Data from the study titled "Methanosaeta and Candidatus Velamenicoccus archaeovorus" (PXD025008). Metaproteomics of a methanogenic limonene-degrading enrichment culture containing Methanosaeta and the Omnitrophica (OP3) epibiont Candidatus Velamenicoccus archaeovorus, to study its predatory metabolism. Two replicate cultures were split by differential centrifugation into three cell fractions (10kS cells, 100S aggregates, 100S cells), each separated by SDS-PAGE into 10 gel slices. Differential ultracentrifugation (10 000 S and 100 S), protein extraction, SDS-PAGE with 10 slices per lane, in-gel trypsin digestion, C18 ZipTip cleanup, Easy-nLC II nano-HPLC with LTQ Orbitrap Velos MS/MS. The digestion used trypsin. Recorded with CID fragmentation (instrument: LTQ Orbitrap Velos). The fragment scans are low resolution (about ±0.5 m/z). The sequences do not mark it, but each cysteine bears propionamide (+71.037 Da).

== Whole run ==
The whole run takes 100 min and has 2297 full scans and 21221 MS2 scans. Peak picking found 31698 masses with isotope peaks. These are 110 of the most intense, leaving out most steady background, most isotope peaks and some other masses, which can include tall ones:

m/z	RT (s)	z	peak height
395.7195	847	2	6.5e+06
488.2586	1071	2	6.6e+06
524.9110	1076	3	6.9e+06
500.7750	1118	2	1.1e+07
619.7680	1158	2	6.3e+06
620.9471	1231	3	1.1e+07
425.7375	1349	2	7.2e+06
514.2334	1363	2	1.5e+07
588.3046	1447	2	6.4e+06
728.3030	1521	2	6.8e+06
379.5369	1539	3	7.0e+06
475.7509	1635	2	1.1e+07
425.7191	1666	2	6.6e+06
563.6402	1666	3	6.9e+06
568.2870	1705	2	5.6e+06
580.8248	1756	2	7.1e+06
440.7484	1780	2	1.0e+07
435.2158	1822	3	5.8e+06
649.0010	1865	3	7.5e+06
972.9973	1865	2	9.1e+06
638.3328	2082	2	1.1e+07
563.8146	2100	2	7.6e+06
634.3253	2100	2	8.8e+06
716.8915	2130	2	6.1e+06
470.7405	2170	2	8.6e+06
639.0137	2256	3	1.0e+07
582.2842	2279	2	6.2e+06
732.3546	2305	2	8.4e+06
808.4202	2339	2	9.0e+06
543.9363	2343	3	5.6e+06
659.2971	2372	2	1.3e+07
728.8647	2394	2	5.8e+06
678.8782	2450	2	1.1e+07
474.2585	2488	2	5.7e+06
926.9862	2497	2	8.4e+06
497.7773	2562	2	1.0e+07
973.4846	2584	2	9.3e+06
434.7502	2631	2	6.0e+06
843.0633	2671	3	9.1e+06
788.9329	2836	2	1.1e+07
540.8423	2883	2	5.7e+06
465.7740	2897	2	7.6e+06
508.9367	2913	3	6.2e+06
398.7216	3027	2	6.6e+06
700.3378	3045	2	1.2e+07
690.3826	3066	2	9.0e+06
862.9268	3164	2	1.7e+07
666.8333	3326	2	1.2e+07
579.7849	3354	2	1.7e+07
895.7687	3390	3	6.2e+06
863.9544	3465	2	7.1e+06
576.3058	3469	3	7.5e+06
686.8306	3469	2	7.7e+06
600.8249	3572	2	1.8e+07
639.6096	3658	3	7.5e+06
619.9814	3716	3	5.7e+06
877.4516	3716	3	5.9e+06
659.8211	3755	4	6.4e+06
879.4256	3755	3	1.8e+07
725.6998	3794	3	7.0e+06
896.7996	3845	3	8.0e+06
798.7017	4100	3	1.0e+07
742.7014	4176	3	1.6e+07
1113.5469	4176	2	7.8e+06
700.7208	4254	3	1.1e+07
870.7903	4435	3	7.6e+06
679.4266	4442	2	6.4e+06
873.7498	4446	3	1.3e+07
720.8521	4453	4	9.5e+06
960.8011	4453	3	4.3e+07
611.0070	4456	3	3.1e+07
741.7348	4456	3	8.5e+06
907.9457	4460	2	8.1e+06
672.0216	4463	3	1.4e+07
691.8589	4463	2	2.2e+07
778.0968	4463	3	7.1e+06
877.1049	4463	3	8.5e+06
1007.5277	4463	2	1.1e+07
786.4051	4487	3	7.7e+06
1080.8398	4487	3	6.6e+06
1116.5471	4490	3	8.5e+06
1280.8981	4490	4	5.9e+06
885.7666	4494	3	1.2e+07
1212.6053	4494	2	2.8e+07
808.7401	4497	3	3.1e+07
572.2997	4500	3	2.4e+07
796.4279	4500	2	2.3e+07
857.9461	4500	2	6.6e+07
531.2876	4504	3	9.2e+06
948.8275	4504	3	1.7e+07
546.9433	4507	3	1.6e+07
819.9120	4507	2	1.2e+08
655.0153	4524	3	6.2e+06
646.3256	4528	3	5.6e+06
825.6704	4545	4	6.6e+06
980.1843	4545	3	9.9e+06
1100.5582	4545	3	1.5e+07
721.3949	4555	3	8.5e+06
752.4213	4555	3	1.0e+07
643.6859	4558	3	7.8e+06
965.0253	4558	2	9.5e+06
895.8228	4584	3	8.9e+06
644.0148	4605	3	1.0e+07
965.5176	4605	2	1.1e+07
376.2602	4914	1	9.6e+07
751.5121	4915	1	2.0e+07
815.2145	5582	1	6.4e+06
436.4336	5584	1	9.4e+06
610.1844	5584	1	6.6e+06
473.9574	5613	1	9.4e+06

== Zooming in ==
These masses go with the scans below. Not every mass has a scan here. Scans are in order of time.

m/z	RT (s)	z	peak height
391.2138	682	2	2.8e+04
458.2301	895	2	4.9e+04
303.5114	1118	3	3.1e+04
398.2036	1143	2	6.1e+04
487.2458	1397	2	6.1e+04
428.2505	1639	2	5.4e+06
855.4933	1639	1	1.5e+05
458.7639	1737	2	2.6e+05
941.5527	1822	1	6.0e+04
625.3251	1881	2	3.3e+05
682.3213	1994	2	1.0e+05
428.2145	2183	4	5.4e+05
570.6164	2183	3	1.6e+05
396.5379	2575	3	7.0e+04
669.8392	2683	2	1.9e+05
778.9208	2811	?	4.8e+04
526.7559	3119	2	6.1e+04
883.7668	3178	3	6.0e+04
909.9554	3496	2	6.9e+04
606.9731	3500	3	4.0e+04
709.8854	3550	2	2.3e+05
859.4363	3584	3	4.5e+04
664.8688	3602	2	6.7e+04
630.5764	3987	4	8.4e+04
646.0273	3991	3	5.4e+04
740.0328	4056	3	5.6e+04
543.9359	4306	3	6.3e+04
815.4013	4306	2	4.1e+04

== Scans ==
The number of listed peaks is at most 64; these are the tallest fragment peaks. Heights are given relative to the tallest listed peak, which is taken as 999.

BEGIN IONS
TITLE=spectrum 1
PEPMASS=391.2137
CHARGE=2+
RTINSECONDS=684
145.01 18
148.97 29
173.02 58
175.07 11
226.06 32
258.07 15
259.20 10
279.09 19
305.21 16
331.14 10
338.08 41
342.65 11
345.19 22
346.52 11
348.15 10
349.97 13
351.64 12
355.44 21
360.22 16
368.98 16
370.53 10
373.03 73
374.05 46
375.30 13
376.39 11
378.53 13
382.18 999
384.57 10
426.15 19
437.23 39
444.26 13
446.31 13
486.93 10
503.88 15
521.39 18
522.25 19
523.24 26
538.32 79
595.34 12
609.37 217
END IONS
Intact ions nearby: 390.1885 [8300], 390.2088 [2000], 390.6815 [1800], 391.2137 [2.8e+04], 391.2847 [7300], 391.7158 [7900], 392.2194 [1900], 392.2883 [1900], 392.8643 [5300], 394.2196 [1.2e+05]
Top hit: ATATVYR
How sure: very strong, 99%
Peak labels:
338.08	y2
437.23	y3
538.32	y4
609.37	y5
173.02	b2
345.19	b4
226.06	b3-H2O
382.18	precursor-H2O^2+

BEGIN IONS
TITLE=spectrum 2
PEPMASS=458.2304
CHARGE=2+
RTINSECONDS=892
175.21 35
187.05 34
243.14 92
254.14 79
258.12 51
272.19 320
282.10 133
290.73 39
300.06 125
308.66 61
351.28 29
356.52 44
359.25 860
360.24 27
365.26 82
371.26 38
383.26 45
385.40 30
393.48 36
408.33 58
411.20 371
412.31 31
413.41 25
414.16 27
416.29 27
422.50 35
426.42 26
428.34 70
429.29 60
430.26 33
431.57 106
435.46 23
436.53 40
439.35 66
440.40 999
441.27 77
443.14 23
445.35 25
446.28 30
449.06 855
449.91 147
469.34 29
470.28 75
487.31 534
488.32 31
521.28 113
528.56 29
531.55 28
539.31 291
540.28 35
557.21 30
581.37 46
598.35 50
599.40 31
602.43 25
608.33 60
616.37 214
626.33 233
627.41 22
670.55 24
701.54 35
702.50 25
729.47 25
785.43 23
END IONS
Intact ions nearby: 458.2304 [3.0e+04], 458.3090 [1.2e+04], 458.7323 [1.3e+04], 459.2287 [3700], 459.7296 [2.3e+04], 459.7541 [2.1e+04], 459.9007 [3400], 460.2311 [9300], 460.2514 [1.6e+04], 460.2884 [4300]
Top hit: EGIETNPR
How sure: strong, 90%
Peak labels:
175.21	y1
487.31	y4
616.37	y5
729.47	y6
365.26	y6^2+
187.05	b2
300.06	b3
429.29	b4
469.34	y4-H2O
470.28	y4-NH3
598.35	y5-H2O
282.10	b3-H2O
411.20	b4-H2O
626.33	b6-H2O
272.19	y2 or a3
449.06	precursor-H2O^2+
412.31	b4-H2O iso1
488.32	y4 iso1
627.41	b6-H2O iso1

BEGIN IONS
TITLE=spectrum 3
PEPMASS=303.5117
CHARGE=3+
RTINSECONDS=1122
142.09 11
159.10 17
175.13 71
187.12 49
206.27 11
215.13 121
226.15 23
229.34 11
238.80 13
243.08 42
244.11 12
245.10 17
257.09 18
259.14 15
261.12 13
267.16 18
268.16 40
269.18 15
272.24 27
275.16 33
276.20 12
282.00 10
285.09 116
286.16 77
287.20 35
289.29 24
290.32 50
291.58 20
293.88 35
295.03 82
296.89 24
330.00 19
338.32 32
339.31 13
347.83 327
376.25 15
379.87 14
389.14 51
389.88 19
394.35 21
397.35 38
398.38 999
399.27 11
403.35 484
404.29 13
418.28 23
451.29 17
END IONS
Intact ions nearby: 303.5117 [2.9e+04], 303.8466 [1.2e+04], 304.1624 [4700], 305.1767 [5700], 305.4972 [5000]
Top hit: LTDKLYR
How sure: very strong, 99%
Peak labels:
175.13	y1
338.32	y2
290.32	y4^2+
347.83	y5^2+
398.38	y6^2+
215.13	b2
187.12	a2

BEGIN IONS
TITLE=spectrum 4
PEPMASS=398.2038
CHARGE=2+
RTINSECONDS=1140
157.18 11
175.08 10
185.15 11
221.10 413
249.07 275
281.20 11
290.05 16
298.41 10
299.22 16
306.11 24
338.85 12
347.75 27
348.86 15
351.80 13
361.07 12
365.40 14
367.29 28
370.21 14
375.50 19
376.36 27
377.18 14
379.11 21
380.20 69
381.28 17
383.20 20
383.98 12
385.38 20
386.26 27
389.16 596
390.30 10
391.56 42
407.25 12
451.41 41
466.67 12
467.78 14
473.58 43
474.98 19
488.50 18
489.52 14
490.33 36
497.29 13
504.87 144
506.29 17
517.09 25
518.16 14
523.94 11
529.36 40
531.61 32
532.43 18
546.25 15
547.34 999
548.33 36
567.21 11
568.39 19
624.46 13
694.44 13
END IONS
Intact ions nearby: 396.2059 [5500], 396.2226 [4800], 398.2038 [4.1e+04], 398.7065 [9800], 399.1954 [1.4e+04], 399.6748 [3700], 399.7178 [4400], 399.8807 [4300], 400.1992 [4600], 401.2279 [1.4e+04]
Top hit: TFGTVDR
How sure: very strong, 99%
Peak labels:
490.33	y4
547.34	y5
347.75	y6^2+
249.07	b2
306.11	b3
529.36	y5-H2O
221.10	a2
379.11	a4
548.33	y5 iso1

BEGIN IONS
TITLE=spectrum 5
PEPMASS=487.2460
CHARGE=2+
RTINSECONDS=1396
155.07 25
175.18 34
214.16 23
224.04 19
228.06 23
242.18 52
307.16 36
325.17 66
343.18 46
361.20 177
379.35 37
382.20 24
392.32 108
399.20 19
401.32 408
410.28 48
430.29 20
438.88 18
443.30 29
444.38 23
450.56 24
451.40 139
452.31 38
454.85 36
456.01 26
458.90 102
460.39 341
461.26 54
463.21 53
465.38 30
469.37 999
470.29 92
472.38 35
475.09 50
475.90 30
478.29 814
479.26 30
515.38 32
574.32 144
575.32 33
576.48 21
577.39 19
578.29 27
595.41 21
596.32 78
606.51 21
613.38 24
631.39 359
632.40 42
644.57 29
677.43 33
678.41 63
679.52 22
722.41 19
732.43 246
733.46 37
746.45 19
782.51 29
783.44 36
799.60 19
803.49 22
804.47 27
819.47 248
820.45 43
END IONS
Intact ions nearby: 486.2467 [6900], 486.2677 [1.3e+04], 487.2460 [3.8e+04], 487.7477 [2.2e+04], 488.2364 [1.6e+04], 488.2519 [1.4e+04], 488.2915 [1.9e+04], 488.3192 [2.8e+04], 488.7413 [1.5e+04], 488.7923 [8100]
Top hit: GPSTGNVWR
How sure: very strong, 99%
Peak labels:
175.18	y1
361.20	y2
460.39	y3
574.32	y4
631.39	y5
732.43	y6
819.47	y7
410.28	y7^2+
458.90	y8^2+
155.07	b2
242.18	b3
343.18	b4
613.38	b7
443.30	y3-NH3
401.32	y7-H2O^2+
325.17	b4-H2O
382.20	b5-H2O
595.41	b7-H2O
596.32	b7-NH3
214.16	a3
478.29	precursor-H2O^2+
461.26	y3 iso1
575.32	y4 iso1
632.40	y5 iso1
733.46	y6 iso1
820.45	y7 iso1

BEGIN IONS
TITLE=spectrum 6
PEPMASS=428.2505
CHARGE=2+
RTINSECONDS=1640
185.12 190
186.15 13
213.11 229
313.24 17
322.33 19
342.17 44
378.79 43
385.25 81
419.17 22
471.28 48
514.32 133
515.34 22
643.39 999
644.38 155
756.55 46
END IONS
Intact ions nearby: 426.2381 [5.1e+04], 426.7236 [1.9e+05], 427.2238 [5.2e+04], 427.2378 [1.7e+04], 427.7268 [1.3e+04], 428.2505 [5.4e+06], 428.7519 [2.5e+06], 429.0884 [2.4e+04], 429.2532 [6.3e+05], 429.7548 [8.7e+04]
Top hit: VLEEPLR
How sure: very strong, 99%
Peak labels:
385.25	y3
514.32	y4
643.39	y5
756.55	y6
378.79	y6^2+
213.11	b2
342.17	b3
471.28	b4
185.12	a2
419.17	precursor-H2O^2+
515.34	y4 iso1
644.38	y5 iso1

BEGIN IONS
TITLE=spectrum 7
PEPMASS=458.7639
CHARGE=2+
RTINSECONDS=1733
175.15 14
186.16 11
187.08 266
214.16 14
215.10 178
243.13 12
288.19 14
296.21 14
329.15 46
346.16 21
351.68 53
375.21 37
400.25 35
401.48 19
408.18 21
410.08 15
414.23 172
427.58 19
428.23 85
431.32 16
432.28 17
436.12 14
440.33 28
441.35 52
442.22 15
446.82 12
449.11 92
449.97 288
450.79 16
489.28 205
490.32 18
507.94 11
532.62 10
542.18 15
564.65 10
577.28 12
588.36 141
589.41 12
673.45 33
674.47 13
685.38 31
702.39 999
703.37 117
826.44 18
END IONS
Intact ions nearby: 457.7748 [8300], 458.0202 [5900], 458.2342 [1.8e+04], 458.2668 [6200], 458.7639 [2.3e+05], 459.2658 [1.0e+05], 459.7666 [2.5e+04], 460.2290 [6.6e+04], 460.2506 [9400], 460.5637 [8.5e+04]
Top hit: TLNVNSLR
How sure: very strong, 99%
Peak labels:
375.21	y3
489.28	y4
588.36	y5
702.39	y6
351.68	y6^2+
408.18	y7^2+
215.10	b2
329.15	b3
428.23	b4
685.38	y6-NH3
187.08	a2
400.25	a4
449.97	precursor-H2O^2+
490.32	y4 iso1
589.41	y5 iso1
703.37	y6 iso1

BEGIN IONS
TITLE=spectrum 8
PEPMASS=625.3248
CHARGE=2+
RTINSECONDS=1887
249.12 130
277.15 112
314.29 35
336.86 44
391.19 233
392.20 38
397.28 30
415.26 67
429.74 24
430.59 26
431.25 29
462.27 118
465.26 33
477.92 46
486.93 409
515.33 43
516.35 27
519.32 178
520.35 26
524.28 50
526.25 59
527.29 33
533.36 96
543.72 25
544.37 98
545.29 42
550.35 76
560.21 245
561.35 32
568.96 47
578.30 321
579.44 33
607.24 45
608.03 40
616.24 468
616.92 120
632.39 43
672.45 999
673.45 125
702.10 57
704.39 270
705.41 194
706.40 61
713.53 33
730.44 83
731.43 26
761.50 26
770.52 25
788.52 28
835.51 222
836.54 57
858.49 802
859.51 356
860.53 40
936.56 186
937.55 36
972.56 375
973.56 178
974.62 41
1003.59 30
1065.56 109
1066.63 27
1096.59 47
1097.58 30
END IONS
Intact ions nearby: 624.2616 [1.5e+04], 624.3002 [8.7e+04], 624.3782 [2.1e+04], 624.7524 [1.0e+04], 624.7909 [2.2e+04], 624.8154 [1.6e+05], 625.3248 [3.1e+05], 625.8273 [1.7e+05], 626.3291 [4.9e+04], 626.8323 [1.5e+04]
Top hit: IAETYPIGTER
How sure: very strong, 99%
Peak labels:
462.27	y4
672.45	y6
336.86	y6^2+
835.51	y7
936.56	y8
1065.56	y9
533.36	y9^2+
568.96	y10^2+
314.29	b3
415.26	b4
578.30	b5
788.52	b7
397.28	b4-H2O
770.52	b7-H2O
550.35	a5
616.24	precursor-H2O^2+
579.44	b5 iso1
673.45	y6 iso1
836.54	y7 iso1
937.55	y8 iso1
1066.63	y9 iso1

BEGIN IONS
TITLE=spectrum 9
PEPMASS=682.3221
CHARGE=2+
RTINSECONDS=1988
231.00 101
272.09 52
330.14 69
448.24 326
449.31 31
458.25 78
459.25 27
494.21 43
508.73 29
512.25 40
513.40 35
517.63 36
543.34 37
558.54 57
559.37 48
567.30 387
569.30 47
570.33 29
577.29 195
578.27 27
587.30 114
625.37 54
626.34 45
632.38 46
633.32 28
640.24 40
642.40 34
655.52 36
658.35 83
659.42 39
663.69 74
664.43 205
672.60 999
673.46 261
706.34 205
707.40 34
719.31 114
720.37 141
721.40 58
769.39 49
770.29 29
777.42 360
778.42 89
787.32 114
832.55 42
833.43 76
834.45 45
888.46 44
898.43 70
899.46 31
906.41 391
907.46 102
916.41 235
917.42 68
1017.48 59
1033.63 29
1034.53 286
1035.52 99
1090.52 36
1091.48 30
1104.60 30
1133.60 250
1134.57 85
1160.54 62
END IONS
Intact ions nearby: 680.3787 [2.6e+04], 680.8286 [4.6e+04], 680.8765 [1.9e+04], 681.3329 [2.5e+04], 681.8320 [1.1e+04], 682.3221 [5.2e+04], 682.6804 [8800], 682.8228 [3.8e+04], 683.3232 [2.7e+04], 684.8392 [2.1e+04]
Top hit: TEVQEAEEPFGK
How sure: very strong, 99%
Peak labels:
448.24	y4
577.29	y5
706.34	y6
777.42	y7
906.41	y8
1034.53	y9
1133.60	y10
567.30	y10^2+
231.00	b2
330.14	b3
458.25	b4
587.30	b5
658.35	b6
787.32	b7
916.41	b8
1160.54	b10
1017.48	y9-NH3
569.30	b5-H2O
640.24	b6-H2O
769.39	b7-H2O
898.43	b8-H2O
449.31	y4 iso1
459.25	b4 iso1
578.27	y5 iso1
659.42	b6 iso1
707.40	y6 iso1
778.42	y7 iso1
907.46	y8 iso1
917.42	b8 iso1
1035.52	y9 iso1
1134.57	y10 iso1

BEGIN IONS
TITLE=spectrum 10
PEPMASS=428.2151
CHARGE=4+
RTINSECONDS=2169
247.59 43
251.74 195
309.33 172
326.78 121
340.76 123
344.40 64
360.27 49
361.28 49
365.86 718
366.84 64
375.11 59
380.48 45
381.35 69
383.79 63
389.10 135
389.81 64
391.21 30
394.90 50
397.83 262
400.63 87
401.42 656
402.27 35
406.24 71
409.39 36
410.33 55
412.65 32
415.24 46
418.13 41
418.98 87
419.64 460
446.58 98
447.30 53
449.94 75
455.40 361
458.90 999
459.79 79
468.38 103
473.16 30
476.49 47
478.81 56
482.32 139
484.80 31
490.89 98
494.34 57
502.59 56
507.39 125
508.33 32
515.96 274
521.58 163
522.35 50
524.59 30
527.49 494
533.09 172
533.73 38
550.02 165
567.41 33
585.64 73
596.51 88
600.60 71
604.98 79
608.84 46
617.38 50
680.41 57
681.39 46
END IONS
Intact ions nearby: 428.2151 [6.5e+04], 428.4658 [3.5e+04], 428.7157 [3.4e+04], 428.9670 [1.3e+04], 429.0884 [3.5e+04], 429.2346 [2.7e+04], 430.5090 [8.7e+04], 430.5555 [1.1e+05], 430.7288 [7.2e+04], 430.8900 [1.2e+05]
Top hit: IGHADWNDAIDAAGKR
How sure: very strong, 99%
Peak labels:
360.27	y3
251.74	y5^2+
617.38	y6
309.33	y6^2+
365.86	y7^2+
401.42	y8^2+
458.90	y9^2+
515.96	y10^2+
468.38	y13^3+
533.09	y15^3+
494.34	b5
680.41	b6
340.76	b6^2+
397.83	b7^2+
455.40	b8^2+
490.89	b9^2+

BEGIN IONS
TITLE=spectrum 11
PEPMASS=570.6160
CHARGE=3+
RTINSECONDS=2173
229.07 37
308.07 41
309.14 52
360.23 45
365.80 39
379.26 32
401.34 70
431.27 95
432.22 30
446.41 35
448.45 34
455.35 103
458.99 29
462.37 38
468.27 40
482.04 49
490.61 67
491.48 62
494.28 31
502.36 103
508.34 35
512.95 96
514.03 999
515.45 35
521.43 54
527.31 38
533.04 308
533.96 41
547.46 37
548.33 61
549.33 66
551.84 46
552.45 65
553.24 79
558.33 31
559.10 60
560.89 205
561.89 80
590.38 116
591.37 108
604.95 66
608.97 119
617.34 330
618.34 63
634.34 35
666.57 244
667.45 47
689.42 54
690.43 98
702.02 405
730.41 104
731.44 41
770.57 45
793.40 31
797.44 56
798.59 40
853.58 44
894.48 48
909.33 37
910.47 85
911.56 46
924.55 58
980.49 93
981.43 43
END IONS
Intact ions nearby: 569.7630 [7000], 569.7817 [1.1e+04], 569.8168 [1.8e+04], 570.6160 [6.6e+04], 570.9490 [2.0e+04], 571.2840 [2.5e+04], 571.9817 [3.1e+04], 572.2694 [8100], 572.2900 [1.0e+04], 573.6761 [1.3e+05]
Same neutral mass as scan 10, in a different charge state and at about the same time. Recurring here: scan 10's b5, b8^2+, y3, y6, y8^2+ and y15^3+.
Top hit: IGHADWNDAIDAAGKR
How sure: very strong, 99%
Peak labels:
360.23	y3
431.27	y4
502.36	y5
617.34	y6
730.41	y7
401.34	y8^2+
608.97	y11^2+
666.57	y12^2+
702.02	y13^2+
770.57	y14^2+
514.03	y14^3+
533.04	y15^3+
379.26	b4
494.28	b5
909.33	b8
455.35	b8^2+
980.49	b9
604.95	b11^2+
512.95	b15^3+
432.22	y4 iso1
618.34	y6 iso1
731.44	y7 iso1
981.43	b9 iso1

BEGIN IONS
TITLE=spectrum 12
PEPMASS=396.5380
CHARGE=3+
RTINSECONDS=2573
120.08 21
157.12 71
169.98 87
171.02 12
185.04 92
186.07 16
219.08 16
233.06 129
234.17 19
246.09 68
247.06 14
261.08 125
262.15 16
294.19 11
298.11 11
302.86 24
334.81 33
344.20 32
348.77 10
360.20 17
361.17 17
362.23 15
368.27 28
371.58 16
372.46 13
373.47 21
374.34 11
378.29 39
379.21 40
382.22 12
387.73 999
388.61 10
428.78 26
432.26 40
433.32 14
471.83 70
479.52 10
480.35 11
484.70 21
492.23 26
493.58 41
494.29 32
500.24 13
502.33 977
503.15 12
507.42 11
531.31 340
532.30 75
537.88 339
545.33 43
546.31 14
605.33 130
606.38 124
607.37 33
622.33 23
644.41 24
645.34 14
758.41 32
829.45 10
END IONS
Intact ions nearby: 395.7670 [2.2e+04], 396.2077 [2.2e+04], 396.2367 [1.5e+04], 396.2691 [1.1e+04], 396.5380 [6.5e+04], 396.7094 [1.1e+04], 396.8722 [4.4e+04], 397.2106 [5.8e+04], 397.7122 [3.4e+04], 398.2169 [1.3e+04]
Top hit: LAFNHLMDAR
How sure: very strong, 99%
Peak labels:
246.09	y2
492.23	y4
605.33	y5
428.78	y7^2+
502.33	y8^2+
537.88	y9^2+
185.04	b2
471.83	b8^2+
344.20	y3-NH3
120.08	imm(F)

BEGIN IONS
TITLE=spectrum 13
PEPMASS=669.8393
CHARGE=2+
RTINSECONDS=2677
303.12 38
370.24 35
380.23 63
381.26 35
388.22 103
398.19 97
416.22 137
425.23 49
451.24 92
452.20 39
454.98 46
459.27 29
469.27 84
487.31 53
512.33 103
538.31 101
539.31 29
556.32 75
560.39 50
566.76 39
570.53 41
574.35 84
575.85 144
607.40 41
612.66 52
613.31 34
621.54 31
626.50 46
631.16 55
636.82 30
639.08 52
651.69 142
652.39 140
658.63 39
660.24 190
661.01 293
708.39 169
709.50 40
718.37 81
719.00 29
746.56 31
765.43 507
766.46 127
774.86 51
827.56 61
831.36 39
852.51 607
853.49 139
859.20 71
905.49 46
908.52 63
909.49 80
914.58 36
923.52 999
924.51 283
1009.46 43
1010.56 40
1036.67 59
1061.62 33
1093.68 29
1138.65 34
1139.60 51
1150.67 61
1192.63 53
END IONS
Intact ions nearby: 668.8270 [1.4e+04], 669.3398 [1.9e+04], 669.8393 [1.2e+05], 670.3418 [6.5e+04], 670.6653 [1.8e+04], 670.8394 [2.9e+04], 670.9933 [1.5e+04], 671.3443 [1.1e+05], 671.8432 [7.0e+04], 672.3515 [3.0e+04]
Top hit: STGGIASGPVSFMK
How sure: very strong, 99%
Peak labels:
425.23	y3
512.33	y4
708.39	y6
765.43	y7
852.51	y8
923.52	y9
1036.67	y10
1093.68	y11
1150.67	y12
575.85	y12^2+
626.50	y13^2+
303.12	b4
416.22	b5
487.31	b6
574.35	b7
827.56	b10
914.58	b11
1061.62	b12
1192.63	b13
905.49	y9-H2O
538.31	y11-H2O^2+
398.19	b5-H2O
469.27	b6-H2O
556.32	b7-H2O
613.31	b8-H2O
388.22	a5
459.27	a6
661.01	precursor-H2O^2+
709.50	y6 iso1
766.46	y7 iso1
853.49	y8 iso1
924.51	y9 iso1

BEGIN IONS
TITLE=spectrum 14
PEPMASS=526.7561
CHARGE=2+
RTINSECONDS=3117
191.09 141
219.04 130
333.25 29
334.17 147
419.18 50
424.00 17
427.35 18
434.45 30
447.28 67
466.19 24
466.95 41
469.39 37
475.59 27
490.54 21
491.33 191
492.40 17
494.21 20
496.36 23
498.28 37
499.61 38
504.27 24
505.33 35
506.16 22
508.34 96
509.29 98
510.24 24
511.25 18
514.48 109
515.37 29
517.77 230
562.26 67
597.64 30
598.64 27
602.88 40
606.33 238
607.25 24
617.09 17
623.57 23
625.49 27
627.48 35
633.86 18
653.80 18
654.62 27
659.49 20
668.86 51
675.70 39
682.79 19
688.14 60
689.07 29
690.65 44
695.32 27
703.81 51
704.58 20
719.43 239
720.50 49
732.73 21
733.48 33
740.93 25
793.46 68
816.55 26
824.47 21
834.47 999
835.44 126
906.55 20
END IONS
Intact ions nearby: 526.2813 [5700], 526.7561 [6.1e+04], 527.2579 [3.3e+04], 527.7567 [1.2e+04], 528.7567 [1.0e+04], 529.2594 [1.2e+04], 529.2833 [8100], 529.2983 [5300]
Top hit: AFDLDGTWK
How sure: very strong, 99%
Peak labels:
333.25	y2
491.33	y4
606.33	y5
719.43	y6
834.47	y7
219.04	b2
334.17	b3
447.28	b4
562.26	b5
906.55	b8
191.09	a2
517.77	precursor-H2O^2+
492.40	y4 iso1
607.25	y5 iso1
835.44	y7 iso1

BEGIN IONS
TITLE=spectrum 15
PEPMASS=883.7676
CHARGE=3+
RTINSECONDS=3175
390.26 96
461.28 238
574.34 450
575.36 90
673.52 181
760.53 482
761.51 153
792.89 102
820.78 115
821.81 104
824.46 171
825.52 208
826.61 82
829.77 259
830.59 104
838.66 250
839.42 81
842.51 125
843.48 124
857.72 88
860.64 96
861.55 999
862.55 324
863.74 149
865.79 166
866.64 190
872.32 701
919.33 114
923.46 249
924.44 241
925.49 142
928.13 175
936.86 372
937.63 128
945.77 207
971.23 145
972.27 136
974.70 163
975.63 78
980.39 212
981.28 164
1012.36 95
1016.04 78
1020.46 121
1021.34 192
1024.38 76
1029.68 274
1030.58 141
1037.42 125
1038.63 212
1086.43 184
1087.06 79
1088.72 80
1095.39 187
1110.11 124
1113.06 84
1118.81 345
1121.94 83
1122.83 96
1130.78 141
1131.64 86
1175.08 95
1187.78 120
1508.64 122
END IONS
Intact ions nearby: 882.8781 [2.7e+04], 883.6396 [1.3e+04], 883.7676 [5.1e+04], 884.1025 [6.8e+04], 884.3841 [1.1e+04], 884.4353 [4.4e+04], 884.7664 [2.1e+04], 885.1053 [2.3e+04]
Top hit: EGNIYIRDNEQDNNLTSVLANTR
How sure: very strong, 99%
Peak labels:
390.26	y3
461.28	y4
574.34	y5
673.52	y6
760.53	y7
861.55	y8
974.70	y9
1088.72	y10
1037.42	y18^2+
1118.81	y19^2+
1175.08	y20^2+
838.66	b14^2+
945.77	b16^2+
1038.63	b18^2+
1095.39	b19^2+
1130.78	b20^2+
1187.78	b21^2+
1029.68	b18-H2O^2+
575.36	y5 iso1
761.51	y7 iso1
862.55	y8 iso1
975.63	y9 iso1

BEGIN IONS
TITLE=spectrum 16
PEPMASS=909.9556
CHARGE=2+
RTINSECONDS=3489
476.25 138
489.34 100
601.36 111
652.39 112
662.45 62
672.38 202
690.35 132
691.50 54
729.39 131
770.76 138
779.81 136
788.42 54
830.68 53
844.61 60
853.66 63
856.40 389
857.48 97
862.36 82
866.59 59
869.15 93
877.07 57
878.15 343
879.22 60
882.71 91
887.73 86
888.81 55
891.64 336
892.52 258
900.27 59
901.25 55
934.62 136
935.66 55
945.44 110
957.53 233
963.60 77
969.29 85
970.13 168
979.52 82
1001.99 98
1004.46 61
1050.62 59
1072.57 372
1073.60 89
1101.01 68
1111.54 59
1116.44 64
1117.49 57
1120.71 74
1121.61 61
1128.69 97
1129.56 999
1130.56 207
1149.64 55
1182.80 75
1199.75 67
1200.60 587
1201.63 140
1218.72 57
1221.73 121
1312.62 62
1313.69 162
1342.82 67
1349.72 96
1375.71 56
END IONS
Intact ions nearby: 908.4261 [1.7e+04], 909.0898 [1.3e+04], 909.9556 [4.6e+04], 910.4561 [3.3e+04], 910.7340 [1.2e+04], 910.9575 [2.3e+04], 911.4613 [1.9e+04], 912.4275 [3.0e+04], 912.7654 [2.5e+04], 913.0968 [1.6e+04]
Top hit: IFSGTLAGN(deam)TGFYNVTR
How sure: very strong, 99%
Peak labels:
489.34	y4
652.39	y5
856.40	y7
957.53	y8
1072.57	y9
1129.56	y10
1200.60	y11
1313.69	y12
853.66	y16^2+
690.35	b7
862.36	b9
963.60	b10
1111.54	y10-H2O
601.36	b6-H2O
672.38	b7-H2O
729.39	b8-H2O
945.44	b10-H2O
1149.64	b12-H2O
1312.62	b13-H2O
662.45	a7
691.50	b7 iso1
857.48	y7 iso1
1073.60	y9 iso1
1130.56	y10 iso1
1201.63	y11 iso1

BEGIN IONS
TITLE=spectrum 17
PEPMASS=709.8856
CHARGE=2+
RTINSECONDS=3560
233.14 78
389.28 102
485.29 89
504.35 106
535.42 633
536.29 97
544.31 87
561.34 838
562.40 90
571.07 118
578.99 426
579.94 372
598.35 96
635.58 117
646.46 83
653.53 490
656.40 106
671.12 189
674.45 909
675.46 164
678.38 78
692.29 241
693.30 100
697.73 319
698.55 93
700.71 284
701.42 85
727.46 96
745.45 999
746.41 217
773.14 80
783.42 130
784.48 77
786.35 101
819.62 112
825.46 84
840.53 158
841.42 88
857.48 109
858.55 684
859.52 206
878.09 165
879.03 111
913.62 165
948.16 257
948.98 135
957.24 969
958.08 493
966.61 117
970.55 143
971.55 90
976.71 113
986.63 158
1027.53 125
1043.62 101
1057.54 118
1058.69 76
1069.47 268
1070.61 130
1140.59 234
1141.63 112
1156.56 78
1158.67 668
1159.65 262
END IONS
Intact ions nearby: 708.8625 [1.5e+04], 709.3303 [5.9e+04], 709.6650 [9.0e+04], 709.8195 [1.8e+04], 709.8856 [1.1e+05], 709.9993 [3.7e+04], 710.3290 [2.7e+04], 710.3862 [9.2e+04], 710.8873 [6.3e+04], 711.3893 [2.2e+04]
Top hit: LFN(deam)GQLALGDTIR
How sure: moderate, 70%
Peak labels:
389.28	y3
504.35	y4
674.45	y6
745.45	y7
858.55	y8
986.63	y9
1043.62	y10
1158.67	y11
653.53	y12^2+
233.14	a2
646.46	a6
544.31	b5-NH3 or y5-NH3
561.34	y5 or b5
656.40	b6-H2O or y6-H2O
727.46	b7-H2O or y7-H2O
840.53	b8-H2O or y8-H2O
675.46	y6 iso1
746.41	y7 iso1
859.52	y8 iso1
1159.65	y11 iso1

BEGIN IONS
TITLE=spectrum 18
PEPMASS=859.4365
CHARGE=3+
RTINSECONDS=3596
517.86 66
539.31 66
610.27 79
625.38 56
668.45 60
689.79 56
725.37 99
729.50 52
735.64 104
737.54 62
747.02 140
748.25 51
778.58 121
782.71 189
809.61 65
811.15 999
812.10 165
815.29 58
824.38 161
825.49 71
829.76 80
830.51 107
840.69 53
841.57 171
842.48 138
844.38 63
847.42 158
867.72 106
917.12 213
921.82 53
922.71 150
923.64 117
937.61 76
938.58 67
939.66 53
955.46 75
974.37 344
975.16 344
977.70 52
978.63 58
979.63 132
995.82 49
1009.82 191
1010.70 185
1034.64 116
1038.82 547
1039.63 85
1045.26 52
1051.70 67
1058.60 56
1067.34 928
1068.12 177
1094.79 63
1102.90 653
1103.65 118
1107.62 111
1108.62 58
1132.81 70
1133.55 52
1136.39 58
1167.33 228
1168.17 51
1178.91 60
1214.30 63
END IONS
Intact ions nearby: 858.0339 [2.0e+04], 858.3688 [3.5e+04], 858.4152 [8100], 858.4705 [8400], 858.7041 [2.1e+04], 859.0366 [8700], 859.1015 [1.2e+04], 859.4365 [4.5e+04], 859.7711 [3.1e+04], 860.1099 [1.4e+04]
Top hit: ELEAGGADVIGANCGLGPAHILEAAR at M+1
How sure: very strong, 98%
Peak labels:
809.61	y7
977.70	y9
1034.64	y10
689.79	y13^2+
747.02	y14^2+
782.71	y15^2+
811.15	y16^2+
867.72	y17^2+
917.12	y18^2+
974.37	y19^2+
1038.82	y21^2+
1067.34	y22^2+
1102.90	y23^2+
735.64	y23^3+
1167.33	y24^2+
778.58	y24^3+
955.46	b10
539.31	b6-H2O
610.27	b7-H2O
725.37	b8-H2O
824.38	b9-H2O
825.49	b9-H2O iso1

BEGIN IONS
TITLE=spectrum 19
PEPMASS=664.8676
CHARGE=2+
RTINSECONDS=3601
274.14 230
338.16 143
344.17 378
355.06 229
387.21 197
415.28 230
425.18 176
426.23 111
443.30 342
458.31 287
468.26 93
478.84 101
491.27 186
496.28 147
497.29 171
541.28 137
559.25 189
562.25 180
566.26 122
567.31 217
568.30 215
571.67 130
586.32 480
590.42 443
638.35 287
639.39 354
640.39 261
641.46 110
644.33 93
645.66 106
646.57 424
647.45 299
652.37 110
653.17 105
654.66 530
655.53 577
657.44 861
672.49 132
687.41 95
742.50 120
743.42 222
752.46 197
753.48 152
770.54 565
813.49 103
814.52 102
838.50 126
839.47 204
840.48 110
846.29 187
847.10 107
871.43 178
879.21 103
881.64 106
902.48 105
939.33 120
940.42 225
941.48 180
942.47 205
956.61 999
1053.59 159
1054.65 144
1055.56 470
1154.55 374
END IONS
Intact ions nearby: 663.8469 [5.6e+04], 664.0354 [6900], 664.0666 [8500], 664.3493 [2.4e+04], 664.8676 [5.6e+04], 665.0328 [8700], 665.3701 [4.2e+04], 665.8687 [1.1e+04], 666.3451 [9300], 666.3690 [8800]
Top hit: GESVWLAQALVR
How sure: very strong, 99%
Peak labels:
387.21	y3
458.31	y4
586.32	y5
657.44	y6
770.54	y7
956.61	y8
478.84	y8^2+
559.25	b5
672.49	b6
743.42	b7
871.43	b8
942.47	b9
1154.55	b11
541.28	b5-H2O
644.33	a6
274.14	b3 or y2
1055.56	y9 or b10
655.53	precursor-H2O^2+

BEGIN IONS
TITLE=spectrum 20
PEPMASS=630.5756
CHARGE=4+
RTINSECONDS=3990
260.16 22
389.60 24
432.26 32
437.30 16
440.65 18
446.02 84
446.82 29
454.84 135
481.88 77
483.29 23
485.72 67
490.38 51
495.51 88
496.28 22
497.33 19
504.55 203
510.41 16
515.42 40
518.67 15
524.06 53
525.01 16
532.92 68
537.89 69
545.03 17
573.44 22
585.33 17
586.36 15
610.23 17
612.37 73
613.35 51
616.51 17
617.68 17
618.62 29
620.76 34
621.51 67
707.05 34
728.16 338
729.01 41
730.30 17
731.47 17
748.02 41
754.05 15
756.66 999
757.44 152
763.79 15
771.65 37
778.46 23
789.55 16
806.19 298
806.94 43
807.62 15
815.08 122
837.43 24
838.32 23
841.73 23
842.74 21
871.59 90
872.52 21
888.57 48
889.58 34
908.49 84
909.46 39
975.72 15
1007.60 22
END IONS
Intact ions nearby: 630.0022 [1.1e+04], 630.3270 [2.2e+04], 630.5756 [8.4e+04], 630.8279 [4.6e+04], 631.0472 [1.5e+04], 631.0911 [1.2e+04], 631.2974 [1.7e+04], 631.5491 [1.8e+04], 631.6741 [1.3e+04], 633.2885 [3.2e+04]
Top hit: GIEHATGGNAVGPAQTLHWVFDLK at M+1
How sure: strong, 90%
Peak labels:
260.16	y2
621.51	y5
728.16	y12^2+
756.66	y13^2+
806.19	y14^2+
841.73	y15^2+
837.43	b9
908.49	b10
454.84	b10^2+
1007.60	b11
532.92	b12^2+
495.51	b11-H2O^2+
909.46	b10 iso1

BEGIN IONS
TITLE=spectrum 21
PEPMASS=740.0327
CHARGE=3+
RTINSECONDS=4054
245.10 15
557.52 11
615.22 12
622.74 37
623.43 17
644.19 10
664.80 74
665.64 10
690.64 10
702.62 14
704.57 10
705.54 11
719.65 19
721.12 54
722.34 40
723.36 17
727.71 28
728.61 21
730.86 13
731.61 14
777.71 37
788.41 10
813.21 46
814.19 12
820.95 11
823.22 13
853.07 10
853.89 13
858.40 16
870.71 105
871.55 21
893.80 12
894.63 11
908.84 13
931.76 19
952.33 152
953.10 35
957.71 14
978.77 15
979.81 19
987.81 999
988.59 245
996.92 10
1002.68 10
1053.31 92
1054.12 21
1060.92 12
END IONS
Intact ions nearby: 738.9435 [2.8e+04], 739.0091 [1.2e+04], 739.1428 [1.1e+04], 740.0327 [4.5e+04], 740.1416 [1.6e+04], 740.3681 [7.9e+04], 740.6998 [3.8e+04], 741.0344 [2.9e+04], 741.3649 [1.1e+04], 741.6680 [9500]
Top hit: LMAYDAILVDRQDFSFGEK
How sure: very strong, 99%
Peak labels:
664.80	y11^2+
721.12	y12^2+
777.71	y13^2+
813.21	y14^2+
870.71	y15^2+
952.33	y16^2+
987.81	y17^2+
1053.31	y18^2+

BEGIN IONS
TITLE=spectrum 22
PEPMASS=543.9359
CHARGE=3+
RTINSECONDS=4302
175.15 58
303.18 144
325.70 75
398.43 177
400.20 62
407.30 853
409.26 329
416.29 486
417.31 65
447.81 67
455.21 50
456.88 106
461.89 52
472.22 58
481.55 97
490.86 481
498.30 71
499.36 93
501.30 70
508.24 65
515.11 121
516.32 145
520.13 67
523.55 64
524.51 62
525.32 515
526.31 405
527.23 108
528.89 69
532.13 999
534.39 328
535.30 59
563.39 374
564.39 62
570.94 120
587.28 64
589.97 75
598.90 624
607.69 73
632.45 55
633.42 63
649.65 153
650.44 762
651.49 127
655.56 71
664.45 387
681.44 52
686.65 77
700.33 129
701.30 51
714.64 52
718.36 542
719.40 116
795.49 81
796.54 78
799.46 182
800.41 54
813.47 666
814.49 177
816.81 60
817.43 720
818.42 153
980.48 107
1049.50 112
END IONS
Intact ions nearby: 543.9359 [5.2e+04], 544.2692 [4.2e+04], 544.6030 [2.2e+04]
Top hit: QETLDMVYSFIQR
How sure: very strong, 99%
Peak labels:
175.15	y1
303.18	y2
416.29	y3
563.39	y4
650.44	y5
325.70	y5^2+
813.47	y6
407.30	y6^2+
456.88	y7^2+
472.22	b4
587.28	b5
718.36	b6
817.43	b7
409.26	b7^2+
980.48	b8
490.86	b8^2+
534.39	b9^2+
664.45	b11^2+
632.45	y5-H2O
633.42	y5-NH3
795.49	y6-H2O
447.81	y7-H2O^2+
570.94	y9-H2O^2+
455.21	b4-NH3
700.33	b6-H2O
799.46	b7-H2O
400.20	b7-H2O^2+
1049.50	b9-H2O
525.32	b9-H2O^2+
598.90	b10-H2O^2+
398.43	y6-H2O^2+ or y3-H2O
417.31	y3 iso1
564.39	y4 iso1
651.49	y5 iso1
719.40	b6 iso1
814.49	y6 iso1
818.42	b7 iso1

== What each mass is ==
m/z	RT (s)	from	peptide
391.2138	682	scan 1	ATATVYR
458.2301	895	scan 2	EGIETNPR
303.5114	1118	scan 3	LTDKLYR
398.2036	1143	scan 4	TFGTVDR
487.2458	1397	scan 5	GPSTGNVWR
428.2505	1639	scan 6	VLEEPLR
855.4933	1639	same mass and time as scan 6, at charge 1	VLEEPLR
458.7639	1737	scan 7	TLNVNSLR
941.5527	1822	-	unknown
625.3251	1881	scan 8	IAETYPIGTER
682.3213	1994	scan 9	TEVQEAEEPFGK
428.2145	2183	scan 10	IGHADWNDAIDAAGKR
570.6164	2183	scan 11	IGHADWNDAIDAAGKR
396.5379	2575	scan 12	LAFNHLMDAR
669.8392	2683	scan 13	STGGIASGPVSFMK
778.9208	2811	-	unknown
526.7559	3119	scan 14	AFDLDGTWK
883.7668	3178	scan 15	EGNIYIRDNEQDNNLTSVLANTR
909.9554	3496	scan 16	IFSGTLAGN(deam)TGFYNVTR
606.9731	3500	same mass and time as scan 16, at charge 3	IFSGTLAGN(deam)TGFYNVTR
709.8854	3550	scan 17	LFN(deam)GQLALGDTIR (uncertain)
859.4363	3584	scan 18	ELEAGGADVIGANCGLGPAHILEAAR at M+1
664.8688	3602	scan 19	GESVWLAQALVR
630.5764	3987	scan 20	GIEHATGGNAVGPAQTLHWVFDLK at M+1
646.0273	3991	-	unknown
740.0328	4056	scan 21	LMAYDAILVDRQDFSFGEK
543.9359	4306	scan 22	QETLDMVYSFIQR
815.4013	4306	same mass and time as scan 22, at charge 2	QETLDMVYSFIQR